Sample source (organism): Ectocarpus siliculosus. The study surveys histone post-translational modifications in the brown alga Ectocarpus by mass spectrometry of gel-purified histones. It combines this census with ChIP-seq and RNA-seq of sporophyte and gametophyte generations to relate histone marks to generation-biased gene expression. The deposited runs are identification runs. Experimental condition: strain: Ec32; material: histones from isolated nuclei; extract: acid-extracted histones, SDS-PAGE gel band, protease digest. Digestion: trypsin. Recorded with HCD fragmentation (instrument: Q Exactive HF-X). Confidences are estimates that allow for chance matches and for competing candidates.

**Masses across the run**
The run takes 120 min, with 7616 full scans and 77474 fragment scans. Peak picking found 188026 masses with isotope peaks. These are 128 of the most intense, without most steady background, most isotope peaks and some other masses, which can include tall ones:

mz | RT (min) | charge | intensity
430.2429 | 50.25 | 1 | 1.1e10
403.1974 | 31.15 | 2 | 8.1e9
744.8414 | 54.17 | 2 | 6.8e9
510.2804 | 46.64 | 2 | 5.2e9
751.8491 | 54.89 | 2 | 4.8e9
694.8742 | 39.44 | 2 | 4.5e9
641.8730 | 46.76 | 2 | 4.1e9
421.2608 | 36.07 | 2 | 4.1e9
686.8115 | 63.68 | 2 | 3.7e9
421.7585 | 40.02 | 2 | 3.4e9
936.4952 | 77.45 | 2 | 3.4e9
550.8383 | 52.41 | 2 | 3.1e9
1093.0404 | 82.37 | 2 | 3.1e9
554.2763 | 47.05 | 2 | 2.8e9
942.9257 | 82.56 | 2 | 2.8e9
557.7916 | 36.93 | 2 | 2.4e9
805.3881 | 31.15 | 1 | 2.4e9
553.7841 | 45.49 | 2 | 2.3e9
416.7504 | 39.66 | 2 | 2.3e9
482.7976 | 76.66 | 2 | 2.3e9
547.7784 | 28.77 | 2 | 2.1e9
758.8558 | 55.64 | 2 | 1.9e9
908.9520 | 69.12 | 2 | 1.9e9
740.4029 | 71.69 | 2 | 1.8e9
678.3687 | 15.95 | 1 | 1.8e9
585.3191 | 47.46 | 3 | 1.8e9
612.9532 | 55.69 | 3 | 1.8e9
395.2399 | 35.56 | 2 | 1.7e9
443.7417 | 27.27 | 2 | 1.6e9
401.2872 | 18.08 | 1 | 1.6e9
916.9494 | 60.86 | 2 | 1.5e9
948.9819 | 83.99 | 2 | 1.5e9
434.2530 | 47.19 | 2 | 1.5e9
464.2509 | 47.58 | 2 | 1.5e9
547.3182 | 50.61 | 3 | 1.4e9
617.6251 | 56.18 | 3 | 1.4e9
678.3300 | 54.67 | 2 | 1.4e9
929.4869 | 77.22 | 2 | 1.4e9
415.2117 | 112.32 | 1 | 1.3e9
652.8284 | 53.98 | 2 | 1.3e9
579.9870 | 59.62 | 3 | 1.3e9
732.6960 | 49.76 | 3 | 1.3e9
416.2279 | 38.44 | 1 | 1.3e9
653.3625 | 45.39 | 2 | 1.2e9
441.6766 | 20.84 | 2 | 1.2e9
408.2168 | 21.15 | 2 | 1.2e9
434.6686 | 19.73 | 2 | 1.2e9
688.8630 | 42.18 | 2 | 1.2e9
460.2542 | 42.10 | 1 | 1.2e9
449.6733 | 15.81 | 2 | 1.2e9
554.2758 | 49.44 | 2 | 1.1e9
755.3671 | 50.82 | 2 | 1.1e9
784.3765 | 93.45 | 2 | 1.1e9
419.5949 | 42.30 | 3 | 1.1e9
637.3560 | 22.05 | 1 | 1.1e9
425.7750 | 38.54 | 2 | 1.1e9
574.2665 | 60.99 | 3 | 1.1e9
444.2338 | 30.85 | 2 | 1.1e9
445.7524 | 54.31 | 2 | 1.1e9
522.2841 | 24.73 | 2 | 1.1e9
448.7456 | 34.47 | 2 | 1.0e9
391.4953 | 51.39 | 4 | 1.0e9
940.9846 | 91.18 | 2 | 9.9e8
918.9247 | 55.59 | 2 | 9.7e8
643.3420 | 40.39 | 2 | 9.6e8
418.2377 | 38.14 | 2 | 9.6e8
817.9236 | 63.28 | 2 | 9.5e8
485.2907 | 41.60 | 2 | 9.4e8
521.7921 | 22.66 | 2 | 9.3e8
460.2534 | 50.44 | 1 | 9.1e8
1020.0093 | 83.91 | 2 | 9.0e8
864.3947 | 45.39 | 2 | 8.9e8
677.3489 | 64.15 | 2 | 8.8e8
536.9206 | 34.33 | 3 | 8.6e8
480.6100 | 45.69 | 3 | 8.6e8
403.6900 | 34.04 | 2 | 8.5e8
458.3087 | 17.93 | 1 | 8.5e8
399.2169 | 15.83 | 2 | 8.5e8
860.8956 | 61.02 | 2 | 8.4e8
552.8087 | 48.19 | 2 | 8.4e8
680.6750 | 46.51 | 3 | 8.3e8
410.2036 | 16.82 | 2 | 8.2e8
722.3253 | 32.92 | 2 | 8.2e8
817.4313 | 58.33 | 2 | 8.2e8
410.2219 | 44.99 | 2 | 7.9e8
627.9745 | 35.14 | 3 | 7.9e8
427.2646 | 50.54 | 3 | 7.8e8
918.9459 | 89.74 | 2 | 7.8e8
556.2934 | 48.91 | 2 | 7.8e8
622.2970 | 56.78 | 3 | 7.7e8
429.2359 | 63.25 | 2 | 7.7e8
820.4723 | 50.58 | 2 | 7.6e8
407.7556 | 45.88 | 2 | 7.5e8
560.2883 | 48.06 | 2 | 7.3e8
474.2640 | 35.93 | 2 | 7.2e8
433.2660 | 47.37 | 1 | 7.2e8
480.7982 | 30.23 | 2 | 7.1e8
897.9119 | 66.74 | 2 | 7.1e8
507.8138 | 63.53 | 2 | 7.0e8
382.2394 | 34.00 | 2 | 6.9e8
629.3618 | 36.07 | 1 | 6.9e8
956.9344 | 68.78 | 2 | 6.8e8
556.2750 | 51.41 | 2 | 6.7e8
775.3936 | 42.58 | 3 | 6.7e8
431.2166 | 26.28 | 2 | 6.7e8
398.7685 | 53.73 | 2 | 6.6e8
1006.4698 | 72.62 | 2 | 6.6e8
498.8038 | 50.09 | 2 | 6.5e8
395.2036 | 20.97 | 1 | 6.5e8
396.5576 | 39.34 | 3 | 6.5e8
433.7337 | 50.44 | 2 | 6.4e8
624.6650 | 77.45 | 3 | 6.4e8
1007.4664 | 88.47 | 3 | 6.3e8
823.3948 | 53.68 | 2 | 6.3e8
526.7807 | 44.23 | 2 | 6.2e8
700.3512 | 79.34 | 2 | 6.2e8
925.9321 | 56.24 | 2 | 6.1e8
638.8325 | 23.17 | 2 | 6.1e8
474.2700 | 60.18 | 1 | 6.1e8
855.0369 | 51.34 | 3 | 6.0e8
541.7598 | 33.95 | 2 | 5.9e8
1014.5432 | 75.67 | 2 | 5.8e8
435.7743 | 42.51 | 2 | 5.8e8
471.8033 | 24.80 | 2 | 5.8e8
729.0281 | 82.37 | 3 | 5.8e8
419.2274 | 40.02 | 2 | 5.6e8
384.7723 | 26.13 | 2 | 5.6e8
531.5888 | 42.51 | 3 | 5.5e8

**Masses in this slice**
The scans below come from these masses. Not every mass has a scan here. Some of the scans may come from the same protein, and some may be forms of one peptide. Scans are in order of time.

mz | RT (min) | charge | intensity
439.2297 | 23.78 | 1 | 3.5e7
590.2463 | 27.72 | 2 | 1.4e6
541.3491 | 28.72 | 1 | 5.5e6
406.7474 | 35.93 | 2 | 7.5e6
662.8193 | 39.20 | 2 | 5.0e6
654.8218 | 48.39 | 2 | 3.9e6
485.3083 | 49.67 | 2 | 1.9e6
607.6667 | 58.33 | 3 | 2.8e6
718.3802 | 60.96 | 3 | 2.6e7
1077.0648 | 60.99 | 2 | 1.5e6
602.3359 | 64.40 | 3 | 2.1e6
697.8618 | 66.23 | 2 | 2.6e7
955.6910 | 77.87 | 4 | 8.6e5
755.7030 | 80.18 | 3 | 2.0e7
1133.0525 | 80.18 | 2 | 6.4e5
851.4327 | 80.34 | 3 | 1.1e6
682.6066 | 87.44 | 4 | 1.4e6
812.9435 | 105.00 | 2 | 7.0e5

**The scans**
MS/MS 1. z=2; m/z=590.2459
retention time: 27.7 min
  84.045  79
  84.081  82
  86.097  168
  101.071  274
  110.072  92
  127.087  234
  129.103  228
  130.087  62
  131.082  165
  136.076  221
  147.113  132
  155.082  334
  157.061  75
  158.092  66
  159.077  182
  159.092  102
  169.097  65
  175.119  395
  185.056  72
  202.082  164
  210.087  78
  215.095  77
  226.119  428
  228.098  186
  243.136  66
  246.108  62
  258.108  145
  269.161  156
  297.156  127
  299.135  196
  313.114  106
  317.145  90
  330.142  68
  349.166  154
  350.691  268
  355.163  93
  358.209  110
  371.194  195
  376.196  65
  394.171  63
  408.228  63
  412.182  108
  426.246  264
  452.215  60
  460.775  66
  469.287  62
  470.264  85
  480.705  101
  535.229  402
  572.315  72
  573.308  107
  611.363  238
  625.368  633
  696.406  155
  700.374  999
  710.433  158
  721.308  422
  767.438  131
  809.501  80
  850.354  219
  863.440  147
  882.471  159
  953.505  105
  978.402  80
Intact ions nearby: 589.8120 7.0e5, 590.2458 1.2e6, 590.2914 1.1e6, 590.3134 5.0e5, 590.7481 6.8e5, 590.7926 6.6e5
Best match: SNQEWGEC(+71.04)R
Confidence: fairly confident, 90%
Identified fragments: imm(E-H2O) 84.045 | imm(Q) 101.071 | y1-NH3 158.092 | imm(W) 159.092 | y1 175.119 | b2-NH3 185.056 | b2 202.082 | b3-NH3 313.114 | b3 330.142 | y2 349.166 | y7-H2O^2 480.705 | y4 535.229 | y5 721.308 | y6 850.354 | y7 978.402

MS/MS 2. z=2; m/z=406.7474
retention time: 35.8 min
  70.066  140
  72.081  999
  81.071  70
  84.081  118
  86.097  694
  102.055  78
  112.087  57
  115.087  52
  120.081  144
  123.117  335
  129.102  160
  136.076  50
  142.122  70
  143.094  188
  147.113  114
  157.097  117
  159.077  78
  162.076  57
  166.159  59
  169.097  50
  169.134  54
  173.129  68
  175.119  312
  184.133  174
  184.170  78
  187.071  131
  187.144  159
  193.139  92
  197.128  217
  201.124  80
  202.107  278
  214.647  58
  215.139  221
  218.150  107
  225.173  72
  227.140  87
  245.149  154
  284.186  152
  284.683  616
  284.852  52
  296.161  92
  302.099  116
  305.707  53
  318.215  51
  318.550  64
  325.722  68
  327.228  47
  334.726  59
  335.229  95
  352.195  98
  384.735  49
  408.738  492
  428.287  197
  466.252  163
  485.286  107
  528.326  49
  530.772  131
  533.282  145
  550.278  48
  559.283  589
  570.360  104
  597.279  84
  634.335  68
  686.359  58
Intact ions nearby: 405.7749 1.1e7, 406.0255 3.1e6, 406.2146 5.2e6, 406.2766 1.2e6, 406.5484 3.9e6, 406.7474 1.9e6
Best match: EIAAPLAK
Confidence: tentative, 60%
Identified fragments: imm(P) 70.066 | imm(K-NH3) 84.081 | imm(L/I) 86.097 | a1 102.055 | y1-H2O 129.102 | y1 147.113 | y2-NH3 201.124 | y4^2 214.647 | a2 215.139 | y2 218.150 | b3-H2O 296.161 | y4 428.287 | y6 570.360

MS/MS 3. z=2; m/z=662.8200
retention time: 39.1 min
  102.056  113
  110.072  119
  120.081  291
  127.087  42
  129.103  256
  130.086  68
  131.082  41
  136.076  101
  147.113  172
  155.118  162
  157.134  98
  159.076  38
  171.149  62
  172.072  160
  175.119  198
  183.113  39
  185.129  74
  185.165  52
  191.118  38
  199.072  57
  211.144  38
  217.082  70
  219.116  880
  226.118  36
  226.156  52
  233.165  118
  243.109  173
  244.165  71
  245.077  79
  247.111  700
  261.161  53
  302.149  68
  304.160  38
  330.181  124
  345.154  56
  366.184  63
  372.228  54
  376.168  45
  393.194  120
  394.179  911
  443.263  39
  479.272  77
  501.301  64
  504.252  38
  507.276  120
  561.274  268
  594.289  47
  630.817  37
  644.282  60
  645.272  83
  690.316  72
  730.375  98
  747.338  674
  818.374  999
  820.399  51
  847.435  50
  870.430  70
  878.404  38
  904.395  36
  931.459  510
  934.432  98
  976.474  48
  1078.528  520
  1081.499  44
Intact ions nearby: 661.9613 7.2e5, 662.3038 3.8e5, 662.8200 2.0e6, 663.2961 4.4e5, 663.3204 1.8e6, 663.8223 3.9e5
Best match: M(+15.99)VFIAGEGGGAGSR
Confidence: confident, 99%
Identified fragments: imm(E) 102.056 | imm(F) 120.081 | int IA-CO 157.134 | int GGG 172.072 | y1 175.119 | b2-CH4SO 183.113 | int IA 185.129 | a2 219.116 | int FI-CO 233.165 | int GGGA 243.109 | b2 247.111 | int FI 261.161 | y3-NH3 302.149 | b3-CH4SO 330.181 | a3 366.184 | b3-H2O 376.168 | b3 394.179 | b4-CH4SO 443.263 | y6 504.252 | y7 561.274 | prec-CH4SO^2 630.817 | y8 690.316 | y9 747.338 | y10 818.374 | b9 878.404 | y11 931.459 | y12 1078.528

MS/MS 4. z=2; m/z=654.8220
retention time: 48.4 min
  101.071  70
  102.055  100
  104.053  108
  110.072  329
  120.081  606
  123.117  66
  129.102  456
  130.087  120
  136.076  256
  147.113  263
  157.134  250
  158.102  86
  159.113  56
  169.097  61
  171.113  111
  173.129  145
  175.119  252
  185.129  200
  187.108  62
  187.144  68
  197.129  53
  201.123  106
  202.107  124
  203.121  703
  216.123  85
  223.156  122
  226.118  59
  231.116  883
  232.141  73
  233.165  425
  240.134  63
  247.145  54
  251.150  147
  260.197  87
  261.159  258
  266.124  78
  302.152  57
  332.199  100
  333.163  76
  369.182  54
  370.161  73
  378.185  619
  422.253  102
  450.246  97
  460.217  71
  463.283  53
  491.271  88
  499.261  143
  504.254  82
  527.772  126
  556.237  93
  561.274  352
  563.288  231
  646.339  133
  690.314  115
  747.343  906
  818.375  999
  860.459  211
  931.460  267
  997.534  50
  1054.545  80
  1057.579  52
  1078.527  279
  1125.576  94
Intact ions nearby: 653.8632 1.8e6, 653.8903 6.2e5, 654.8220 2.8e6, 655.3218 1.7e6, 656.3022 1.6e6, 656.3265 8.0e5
Compared with scan 3, this peptide measures about 16.00 Da lighter. The peaks in common include scan 3's y1, y6, y7, y8, y9, y10, y11 and y12. Shifted by that mass: that scan's b2 to 231.116, b3 to 378.185.
Best match: MVFIAGEGGGAGSR
Confidence: confident, 99%
Identified fragments: imm(E) 102.055 | imm(M) 104.053 | imm(F) 120.081 | int IA-CO 157.134 | y1 175.119 | int IA 185.129 | a2 203.121 | b2 231.116 | int FI-CO 233.165 | int VF 247.145 | int FI 261.159 | int FIA 332.199 | b3 378.185 | b4 491.271 | y6 504.254 | y7 561.274 | y8 690.314 | y9 747.343 | y10 818.375 | y11 931.460 | y12 1078.527

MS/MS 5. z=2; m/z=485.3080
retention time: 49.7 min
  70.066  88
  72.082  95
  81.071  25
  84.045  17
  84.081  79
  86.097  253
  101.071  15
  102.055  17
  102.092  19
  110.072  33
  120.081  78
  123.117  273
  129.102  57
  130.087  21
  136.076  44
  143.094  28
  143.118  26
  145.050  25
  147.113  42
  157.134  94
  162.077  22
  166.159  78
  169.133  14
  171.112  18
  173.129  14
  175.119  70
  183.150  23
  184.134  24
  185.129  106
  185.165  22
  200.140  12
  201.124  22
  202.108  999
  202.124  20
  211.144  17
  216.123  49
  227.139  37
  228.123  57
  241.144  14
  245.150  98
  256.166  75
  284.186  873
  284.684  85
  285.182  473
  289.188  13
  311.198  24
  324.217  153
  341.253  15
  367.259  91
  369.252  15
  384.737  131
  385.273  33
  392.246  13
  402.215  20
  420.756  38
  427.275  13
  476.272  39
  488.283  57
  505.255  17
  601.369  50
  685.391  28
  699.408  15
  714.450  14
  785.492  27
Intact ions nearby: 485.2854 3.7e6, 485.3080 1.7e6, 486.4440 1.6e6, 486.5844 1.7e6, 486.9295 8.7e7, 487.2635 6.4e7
Best match: LAALLGAAAAK
Confidence: confident, 99%
Identified fragments: imm(K-NH3) 84.081 | imm(L/I) 86.097 | y1-H2O 129.102 | y1-NH3 130.087 | y1 147.113 | a2 157.134 | b2 185.129 | y2-H2O 200.140 | y2-NH3 201.124 | b3 256.166 | y3 289.188 | a4 341.253 | b4 369.252 | y9-NH3^2 384.737 | y6 488.283 | y7 601.369 | y8 714.450 | y9 785.492

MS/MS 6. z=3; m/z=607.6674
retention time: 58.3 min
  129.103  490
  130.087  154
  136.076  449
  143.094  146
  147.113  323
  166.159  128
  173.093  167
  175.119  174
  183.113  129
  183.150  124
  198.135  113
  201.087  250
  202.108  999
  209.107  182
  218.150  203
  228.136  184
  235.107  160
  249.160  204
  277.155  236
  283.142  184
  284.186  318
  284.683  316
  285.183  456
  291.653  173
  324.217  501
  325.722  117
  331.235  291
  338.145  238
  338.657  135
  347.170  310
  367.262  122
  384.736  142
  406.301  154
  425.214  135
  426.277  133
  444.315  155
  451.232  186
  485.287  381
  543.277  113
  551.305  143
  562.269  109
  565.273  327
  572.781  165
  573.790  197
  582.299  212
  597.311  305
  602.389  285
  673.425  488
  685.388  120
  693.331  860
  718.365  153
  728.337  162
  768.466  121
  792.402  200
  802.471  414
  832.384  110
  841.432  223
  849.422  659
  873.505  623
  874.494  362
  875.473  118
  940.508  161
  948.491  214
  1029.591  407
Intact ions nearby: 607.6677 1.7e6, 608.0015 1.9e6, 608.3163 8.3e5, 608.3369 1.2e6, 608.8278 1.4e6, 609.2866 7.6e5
Best match: AHEINQVGVAEASAILAK
Confidence: confident, 99%
Identified fragments: y1-H2O 129.103 | y1-NH3 130.087 | y1 147.113 | int AE-CO 173.093 | int AE 201.087 | b2 209.107 | y2 218.150 | int IN 228.136 | b5^2 283.142 | y3 331.235 | b3 338.145 | b6-NH3^2 338.657 | b6^2 347.170 | b8^2 425.214 | y4 444.315 | b4 451.232 | b5 565.273 | y6 602.389 | y7 673.425 | b6 693.331 | b7 792.402 | y8 802.471 | b8 849.422 | y9 873.505 | y17^2 875.473 | b9 948.491 | y11 1029.591

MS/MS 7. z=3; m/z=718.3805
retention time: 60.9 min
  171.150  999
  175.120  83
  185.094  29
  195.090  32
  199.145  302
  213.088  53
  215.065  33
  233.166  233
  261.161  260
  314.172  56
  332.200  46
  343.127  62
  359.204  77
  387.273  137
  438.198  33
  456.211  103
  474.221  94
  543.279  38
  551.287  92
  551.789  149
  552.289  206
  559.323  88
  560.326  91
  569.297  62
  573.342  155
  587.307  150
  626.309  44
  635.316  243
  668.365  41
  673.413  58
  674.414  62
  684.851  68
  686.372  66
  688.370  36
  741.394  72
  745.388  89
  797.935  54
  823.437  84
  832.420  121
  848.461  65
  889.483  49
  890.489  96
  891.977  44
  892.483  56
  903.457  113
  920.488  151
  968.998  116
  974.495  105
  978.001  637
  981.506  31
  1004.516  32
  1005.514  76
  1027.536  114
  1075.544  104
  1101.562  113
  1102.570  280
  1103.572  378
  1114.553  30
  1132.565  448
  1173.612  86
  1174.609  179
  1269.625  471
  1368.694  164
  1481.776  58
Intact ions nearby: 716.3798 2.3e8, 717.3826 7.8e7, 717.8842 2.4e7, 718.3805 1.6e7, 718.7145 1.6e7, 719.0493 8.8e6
Best match: VVDGSTLLVHGTAASGDADVLR
Confidence: confident, 99%
Identified fragments: a2 171.150 | y1 175.120 | int HG 195.090 | b2 199.145 | b3 314.172 | y3 387.273 | y5 573.342 | y13-H2O^2 626.309 | y13^2 635.316 | y14^2 684.851 | y6 688.370 | y15^2 741.394 | y7 745.388 | y16^2 797.935 | y8 832.420 | y17^2 848.461 | y18^2 891.977 | y18^2 13C 892.483 | y9 903.457 | y19^2 920.488 | y20-H2O^2 968.998 | y10 974.495 | y20^2 978.001 | y21^2 1027.536 | y11 1075.544 | y12-H2O 1114.553 | y12 1132.565 | y13 1269.625 | y14 1368.694 | y15 1481.776

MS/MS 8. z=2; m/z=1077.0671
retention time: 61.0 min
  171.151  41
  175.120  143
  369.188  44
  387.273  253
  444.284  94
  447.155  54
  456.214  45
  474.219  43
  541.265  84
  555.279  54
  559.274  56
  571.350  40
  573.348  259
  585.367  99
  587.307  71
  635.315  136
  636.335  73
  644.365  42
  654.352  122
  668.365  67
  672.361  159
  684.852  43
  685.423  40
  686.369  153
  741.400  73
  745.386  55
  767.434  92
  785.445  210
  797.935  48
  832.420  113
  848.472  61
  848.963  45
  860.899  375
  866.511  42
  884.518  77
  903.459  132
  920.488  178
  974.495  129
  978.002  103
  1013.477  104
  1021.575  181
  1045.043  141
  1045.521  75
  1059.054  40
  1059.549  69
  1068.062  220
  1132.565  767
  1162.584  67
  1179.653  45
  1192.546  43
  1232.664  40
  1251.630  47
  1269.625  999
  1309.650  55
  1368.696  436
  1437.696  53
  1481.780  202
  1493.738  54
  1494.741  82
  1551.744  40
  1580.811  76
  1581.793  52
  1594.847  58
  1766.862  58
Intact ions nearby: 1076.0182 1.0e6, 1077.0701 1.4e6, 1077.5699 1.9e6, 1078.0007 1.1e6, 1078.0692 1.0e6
The same neutral mass as scan 7, at another charge and at about the same time. Shared peaks include scan 7's y13^2, y14, y14^2, y15, y15^2, y16^2, y19^2 and y20^2.
Best match: VVDGSTLLVHGTAASGDADVLR
Confidence: confident, 99%
Identified fragments: a2 171.151 | y1 175.120 | y3 387.273 | b6-H2O 541.265 | b6 559.274 | y13^2 635.315 | a7 644.365 | b7-H2O 654.352 | b7 672.361 | y14^2 684.852 | y15^2 741.400 | y7 745.386 | b8-H2O 767.434 | b8 785.445 | y16^2 797.935 | y8 832.420 | b9-H2O 866.511 | b9 884.518 | y9 903.459 | y19^2 920.488 | y10 974.495 | y20^2 978.002 | b10 1021.575 | prec-H2O^2 1068.062 | y12 1132.565 | b12 1179.653 | b13-H2O 1232.664 | y13 1269.625 | y14 1368.696 | y15 1481.780 | b17 1580.811 | b19 1766.862

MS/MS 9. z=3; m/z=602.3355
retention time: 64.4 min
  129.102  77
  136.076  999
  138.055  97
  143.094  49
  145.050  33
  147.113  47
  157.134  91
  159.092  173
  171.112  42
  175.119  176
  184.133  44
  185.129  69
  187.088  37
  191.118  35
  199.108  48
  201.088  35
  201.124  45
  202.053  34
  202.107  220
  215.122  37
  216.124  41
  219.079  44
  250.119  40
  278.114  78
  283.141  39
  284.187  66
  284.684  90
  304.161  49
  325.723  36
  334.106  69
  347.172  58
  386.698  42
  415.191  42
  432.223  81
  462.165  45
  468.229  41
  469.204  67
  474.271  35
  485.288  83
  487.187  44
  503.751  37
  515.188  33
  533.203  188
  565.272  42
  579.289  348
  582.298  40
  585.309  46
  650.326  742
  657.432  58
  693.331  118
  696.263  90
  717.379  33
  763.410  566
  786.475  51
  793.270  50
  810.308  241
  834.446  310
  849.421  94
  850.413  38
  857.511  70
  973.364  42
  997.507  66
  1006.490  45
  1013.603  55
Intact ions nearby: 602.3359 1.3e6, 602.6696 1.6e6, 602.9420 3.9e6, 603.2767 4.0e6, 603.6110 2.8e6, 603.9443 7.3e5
Best match: AHEINQVGVAEAAAILAK
Confidence: fairly confident, 90%
Identified fragments: y1-H2O 129.102 | y1 147.113 | y2-NH3 201.124 | b5^2 283.141 | b6^2 347.172 | b5 565.272 | y7 657.432 | b6 693.331 | y8 786.475 | b8 849.421 | y9 857.511 | y11 1013.603
Further peaks fit a co-eluting peptide: AM(+15.99)DAGAYNYAIAFQER (3+, m/z 602.94): y1 175.119 | b2 219.079 | y2 304.161 | b3 334.106 | y3 432.223 | b5 462.165 | b6 533.203 | y4 579.289 | y5 650.326 | b7 696.263 | y6 763.410 | b8 810.308 | y7 834.446 | y8 997.507

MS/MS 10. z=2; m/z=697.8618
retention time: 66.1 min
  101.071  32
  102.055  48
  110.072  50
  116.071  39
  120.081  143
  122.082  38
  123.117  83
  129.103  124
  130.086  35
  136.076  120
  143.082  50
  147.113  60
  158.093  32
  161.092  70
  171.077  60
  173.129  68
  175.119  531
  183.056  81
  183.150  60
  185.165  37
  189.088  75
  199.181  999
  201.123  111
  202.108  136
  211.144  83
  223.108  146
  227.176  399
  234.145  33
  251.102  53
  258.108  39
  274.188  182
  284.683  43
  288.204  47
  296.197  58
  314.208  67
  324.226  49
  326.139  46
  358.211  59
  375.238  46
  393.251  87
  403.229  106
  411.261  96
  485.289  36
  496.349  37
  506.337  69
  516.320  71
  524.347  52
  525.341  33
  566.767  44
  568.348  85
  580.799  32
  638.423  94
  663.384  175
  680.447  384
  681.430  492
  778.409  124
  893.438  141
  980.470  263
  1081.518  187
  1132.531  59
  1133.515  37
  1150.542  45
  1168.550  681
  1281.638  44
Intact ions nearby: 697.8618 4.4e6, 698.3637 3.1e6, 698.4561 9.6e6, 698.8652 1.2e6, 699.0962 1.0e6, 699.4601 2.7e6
Best match: LLSTSDDFIEVR
Confidence: confident, 99%
Identified fragments: imm(E) 102.055 | imm(F) 120.081 | y1-NH3 158.093 | int ST-CO 161.092 | int ST-H2O 171.077 | int LS-CO 173.129 | y1 175.119 | int ST 189.088 | a2 199.181 | int LS 201.123 | b2 227.176 | y2 274.188 | b3-H2O 296.197 | b3 314.208 | y3 403.229 | y4 516.320 | y5 663.384 | y6 778.409 | y7 893.438 | y8 980.470 | y9 1081.518 | y10-H2O 1150.542 | y10 1168.550 | y11 1281.638

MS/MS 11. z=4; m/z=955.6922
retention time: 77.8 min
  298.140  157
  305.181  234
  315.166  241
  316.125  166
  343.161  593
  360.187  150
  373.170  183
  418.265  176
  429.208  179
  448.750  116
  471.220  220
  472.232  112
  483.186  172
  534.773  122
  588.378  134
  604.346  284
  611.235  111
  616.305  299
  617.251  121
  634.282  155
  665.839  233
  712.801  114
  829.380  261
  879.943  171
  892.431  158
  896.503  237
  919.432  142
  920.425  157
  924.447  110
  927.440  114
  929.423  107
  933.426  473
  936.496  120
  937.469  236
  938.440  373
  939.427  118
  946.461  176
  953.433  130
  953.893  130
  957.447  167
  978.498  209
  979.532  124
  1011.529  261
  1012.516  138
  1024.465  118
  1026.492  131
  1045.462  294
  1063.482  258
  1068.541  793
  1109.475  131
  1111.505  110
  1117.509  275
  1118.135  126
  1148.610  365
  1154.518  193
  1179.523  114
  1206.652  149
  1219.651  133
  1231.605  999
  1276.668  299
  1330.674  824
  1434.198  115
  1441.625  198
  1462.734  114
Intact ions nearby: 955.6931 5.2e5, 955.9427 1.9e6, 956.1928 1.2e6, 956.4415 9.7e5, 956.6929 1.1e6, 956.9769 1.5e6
Best match: DNIQYGFDPHDDSDDLTISNNIVYGN(+0.98)GNHGIIASK
Confidence: fairly confident, 90%
Identified fragments: y3 305.181 | a3 315.166 | int SNN 316.125 | b3 343.161 | y4 418.265 | int ISNN 429.208 | y9^2 448.750 | b4 471.220 | int YGFD 483.186 | y11^2 534.773 | y6 588.378 | y12^2 616.305 | b5-NH3 617.251 | b5 634.282 | y13^2 665.839 | y17^2 879.943 | y9 896.503 | y18^2 936.496 | y19-NH3^2 978.498 | y10 1011.529 | y11 1068.541 | y12 1231.605 | y13 1330.674

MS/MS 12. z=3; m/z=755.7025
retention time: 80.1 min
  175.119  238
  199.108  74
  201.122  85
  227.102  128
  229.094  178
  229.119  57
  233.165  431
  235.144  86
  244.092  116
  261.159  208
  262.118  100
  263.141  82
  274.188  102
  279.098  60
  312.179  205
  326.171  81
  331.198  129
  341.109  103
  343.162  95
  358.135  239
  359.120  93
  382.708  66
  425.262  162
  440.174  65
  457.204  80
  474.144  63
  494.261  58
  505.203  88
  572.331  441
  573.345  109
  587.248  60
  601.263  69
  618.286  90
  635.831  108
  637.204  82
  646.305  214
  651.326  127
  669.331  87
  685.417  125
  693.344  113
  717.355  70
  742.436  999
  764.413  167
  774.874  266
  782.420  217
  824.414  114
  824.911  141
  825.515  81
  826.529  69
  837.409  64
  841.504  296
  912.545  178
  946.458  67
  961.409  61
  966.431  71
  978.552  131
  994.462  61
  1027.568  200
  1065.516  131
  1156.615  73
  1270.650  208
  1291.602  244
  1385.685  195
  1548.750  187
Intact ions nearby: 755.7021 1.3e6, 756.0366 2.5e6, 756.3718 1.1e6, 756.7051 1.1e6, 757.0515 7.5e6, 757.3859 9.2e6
Best match: IFNNEVYDGGEDAVGIFLHR
Confidence: confident, 99%
Identified fragments: y1 175.119 | int EV-CO 201.122 | int NN 229.094 | int EV 229.119 | a2 233.165 | int VY-CO 235.144 | int NE 244.092 | b2 261.159 | int FN 262.118 | int VY 263.141 | int YD 279.098 | y2 312.179 | int NEV 343.162 | int NNE 358.135 | int DGGE 359.120 | y3 425.262 | int NNEV 457.204 | int FNNE 505.203 | y4 572.331 | b5-NH3 601.263 | b5 618.286 | y12^2 635.831 | y5 685.417 | y13^2 693.344 | b6 717.355 | y6 742.436 | y14^2 774.874 | y15^2 824.414 | y15^2 13C 824.911 | y7 841.504 | y8 912.545 | y18-NH3^2 994.462 | y9 1027.568 | y10 1156.615 | y12 1270.650 | y13 1385.685 | y14 1548.750

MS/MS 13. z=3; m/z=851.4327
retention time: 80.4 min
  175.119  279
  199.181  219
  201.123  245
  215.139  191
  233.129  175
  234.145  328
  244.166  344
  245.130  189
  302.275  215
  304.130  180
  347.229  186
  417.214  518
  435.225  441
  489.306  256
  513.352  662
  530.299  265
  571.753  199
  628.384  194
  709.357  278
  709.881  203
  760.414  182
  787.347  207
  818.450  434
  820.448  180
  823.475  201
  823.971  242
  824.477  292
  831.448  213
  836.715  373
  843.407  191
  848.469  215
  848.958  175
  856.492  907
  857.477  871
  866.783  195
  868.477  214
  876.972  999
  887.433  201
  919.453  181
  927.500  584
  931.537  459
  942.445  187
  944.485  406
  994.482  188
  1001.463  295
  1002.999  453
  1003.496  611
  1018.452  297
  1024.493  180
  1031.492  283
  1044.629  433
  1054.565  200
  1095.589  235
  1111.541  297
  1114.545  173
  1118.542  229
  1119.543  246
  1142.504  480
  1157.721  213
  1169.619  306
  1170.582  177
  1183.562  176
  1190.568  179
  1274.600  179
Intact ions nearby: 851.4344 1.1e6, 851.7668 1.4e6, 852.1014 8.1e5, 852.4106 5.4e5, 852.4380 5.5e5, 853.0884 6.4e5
Best match: no confident match

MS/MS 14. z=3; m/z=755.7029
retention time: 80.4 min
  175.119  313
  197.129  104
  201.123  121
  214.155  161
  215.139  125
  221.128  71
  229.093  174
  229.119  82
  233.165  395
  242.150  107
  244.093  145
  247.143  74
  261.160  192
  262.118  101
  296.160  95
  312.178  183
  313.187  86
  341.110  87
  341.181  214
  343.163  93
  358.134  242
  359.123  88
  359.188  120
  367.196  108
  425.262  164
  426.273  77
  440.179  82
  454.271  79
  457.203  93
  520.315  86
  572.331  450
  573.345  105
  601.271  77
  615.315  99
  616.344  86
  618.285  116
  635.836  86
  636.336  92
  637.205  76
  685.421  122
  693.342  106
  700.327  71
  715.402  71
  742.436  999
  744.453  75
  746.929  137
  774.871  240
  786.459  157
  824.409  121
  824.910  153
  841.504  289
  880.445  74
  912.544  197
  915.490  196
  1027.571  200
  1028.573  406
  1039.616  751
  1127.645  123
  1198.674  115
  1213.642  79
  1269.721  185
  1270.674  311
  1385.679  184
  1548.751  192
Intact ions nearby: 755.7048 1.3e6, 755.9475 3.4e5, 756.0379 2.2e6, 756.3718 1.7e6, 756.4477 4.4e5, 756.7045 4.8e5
Same precursor as scan 12 and at about the same time. Shared peaks include that scan's y8, y9, y12^2, y13, y13^2, y14, y14^2 and y15^2.
Best match: IFNNEVYDGGEDAVGIFLHR
Confidence: confident, 99%
Identified fragments: y1 175.119 | int EV-CO 201.123 | int NN 229.093 | int EV 229.119 | a2 233.165 | int NE 244.093 | b2 261.160 | int FN 262.118 | y2 312.178 | int NEV 343.163 | int NNE 358.134 | y3 425.262 | int NNEV 457.203 | y4 572.331 | b5 618.285 | y12^2 635.836 | y12^2 13C 636.336 | y5 685.421 | y13^2 693.342 | b6-NH3 700.327 | y6 742.436 | y14^2 774.871 | y15^2 824.409 | y15^2 13C 824.910 | y7 841.504 | y8 912.544 | y9 1027.571 | y11 1213.642 | y13 1385.679 | y14 1548.751

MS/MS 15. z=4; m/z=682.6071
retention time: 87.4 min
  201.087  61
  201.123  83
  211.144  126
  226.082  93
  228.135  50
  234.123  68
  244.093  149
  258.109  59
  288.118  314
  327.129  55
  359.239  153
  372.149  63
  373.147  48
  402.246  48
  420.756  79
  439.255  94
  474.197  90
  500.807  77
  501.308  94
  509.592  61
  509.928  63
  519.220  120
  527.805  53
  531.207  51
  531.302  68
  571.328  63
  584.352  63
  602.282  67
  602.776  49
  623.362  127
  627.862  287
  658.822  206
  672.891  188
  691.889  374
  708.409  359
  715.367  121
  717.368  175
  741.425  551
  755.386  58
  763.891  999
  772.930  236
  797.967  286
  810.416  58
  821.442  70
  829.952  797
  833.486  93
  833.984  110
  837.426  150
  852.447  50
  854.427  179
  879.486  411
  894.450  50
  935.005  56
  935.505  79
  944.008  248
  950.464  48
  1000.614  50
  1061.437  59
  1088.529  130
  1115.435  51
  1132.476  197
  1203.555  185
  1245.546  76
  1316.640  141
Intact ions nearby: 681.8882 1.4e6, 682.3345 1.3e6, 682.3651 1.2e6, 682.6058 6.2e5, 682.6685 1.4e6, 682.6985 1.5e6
Best match: GDSFQHFGNAAIVQSIVDRLPDIAR selected as M+1
Confidence: fairly confident, 90%
Identified fragments: y3 359.239 | y7^2 420.756 | int LPDI 439.255 | y9^2 527.805 | y5 571.328 | y10^2 584.352 | y11^2 627.862 | y12^2 691.889 | y13^2 741.425 | y14^2 797.967 | y15^2 833.486 | y15^2 13C 833.984 | b10 1061.437 | b11-NH3 1115.435 | b11 1132.476 | b12 1245.546

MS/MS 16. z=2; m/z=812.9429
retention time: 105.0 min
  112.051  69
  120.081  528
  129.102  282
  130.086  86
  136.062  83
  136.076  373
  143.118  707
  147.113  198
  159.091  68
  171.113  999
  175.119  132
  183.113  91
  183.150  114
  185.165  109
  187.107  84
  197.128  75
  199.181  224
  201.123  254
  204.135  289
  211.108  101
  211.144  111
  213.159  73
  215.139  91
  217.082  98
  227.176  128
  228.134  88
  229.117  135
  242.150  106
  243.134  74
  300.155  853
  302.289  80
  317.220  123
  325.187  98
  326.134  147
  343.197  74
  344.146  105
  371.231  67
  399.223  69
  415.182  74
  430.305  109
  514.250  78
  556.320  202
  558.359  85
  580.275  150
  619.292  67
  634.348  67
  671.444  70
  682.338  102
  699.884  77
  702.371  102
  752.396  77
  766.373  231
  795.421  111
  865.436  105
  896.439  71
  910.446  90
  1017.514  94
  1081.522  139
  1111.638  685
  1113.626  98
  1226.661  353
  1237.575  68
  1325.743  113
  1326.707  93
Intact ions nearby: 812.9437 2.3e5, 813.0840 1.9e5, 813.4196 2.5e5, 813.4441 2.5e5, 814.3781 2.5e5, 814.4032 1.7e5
Best match: GLEVDPDDLLQLLGK
Confidence: confident, 99%
Identified fragments: y1-H2O 129.102 | y1-NH3 130.086 | a2 143.118 | y1 147.113 | b2 171.113 | y2-NH3 187.107 | int LL-CO 199.181 | int EV-CO 201.123 | y2 204.135 | int EV-H2O 211.108 | int LE-CO 215.139 | int LL 227.176 | int EV 229.117 | int LQ 242.150 | int LE 243.134 | b3 300.155 | y3 317.220 | int EVD-H2O 326.134 | int EVD 344.146 | a4 371.231 | b4 399.223 | y4 430.305 | b5 514.250 | y10^2 556.320 | y5 558.359 | y6 671.444 | int PDDLLQ 682.338 | y10 1111.638 | y11 1226.661 | y12 1325.743

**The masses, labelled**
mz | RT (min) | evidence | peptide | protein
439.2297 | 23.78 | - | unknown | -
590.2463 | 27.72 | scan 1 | SNQEWGEC(+71.04)R | MEP13
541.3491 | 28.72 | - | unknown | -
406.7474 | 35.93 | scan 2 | EIAAPLAK (uncertain) | Band 7 domain-containing protein (D7G1I4), if the peptide is right
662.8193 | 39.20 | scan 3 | M(+15.99)VFIAGEGGGAGSR | Band 7 domain-containing protein (D7G1I4)
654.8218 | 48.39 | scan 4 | MVFIAGEGGGAGSR | Band 7 domain-containing protein (D7G1I4)
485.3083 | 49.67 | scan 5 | LAALLGAAAAK | Band 7 domain-containing protein (D7G1I4)
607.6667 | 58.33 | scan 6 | AHEINQVGVAEASAILAK | Band 7 domain-containing protein (D7G1I4)
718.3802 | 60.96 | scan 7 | VVDGSTLLVHGTAASGDADVLR | MEP13
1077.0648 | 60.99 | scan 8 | VVDGSTLLVHGTAASGDADVLR | MEP13
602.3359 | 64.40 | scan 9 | AHEINQVGVAEAAAILAK | a variant or close relative of Band 7 domain-containing protein (D7G1I4)
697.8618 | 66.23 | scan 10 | LLSTSDDFIEVR | MEP13
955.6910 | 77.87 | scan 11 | DNIQYGFDPHDDSDDLTISNNIVYGN(+0.98)GNHGIIASK | MEP13
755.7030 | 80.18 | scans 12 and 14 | IFNNEVYDGGEDAVGIFLHR | MEP13
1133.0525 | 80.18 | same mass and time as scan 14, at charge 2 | IFNNEVYDGGEDAVGIFLHR | MEP13
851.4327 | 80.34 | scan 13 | unknown | -
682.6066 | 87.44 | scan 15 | GDSFQHFGNAAIVQSIVDRLPDIAR selected as M+1 | Band 7 domain-containing protein (D7G1I4)
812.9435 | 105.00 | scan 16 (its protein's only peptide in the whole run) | GLEVDPDDLLQLLGK | COP9 signalosome complex subunit 4 (D7G354) (rests on one peptide)

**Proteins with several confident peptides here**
- Scans 1, 7, 8, 10, 11, 12 and 14: 5 peptides of Mannuronan C-5-epimerase (MEP13, D7G8D9). These scans cover residues 240-273, 325-333, 415-449 and 456-475 of its 632 residues.
- Scans 3, 4, 5, 6, 9 and 15: 5 peptides of Band 7 domain-containing protein (Esi_0045_0066, D7G1I4) or of its close relatives. Scan 2 may belong here too.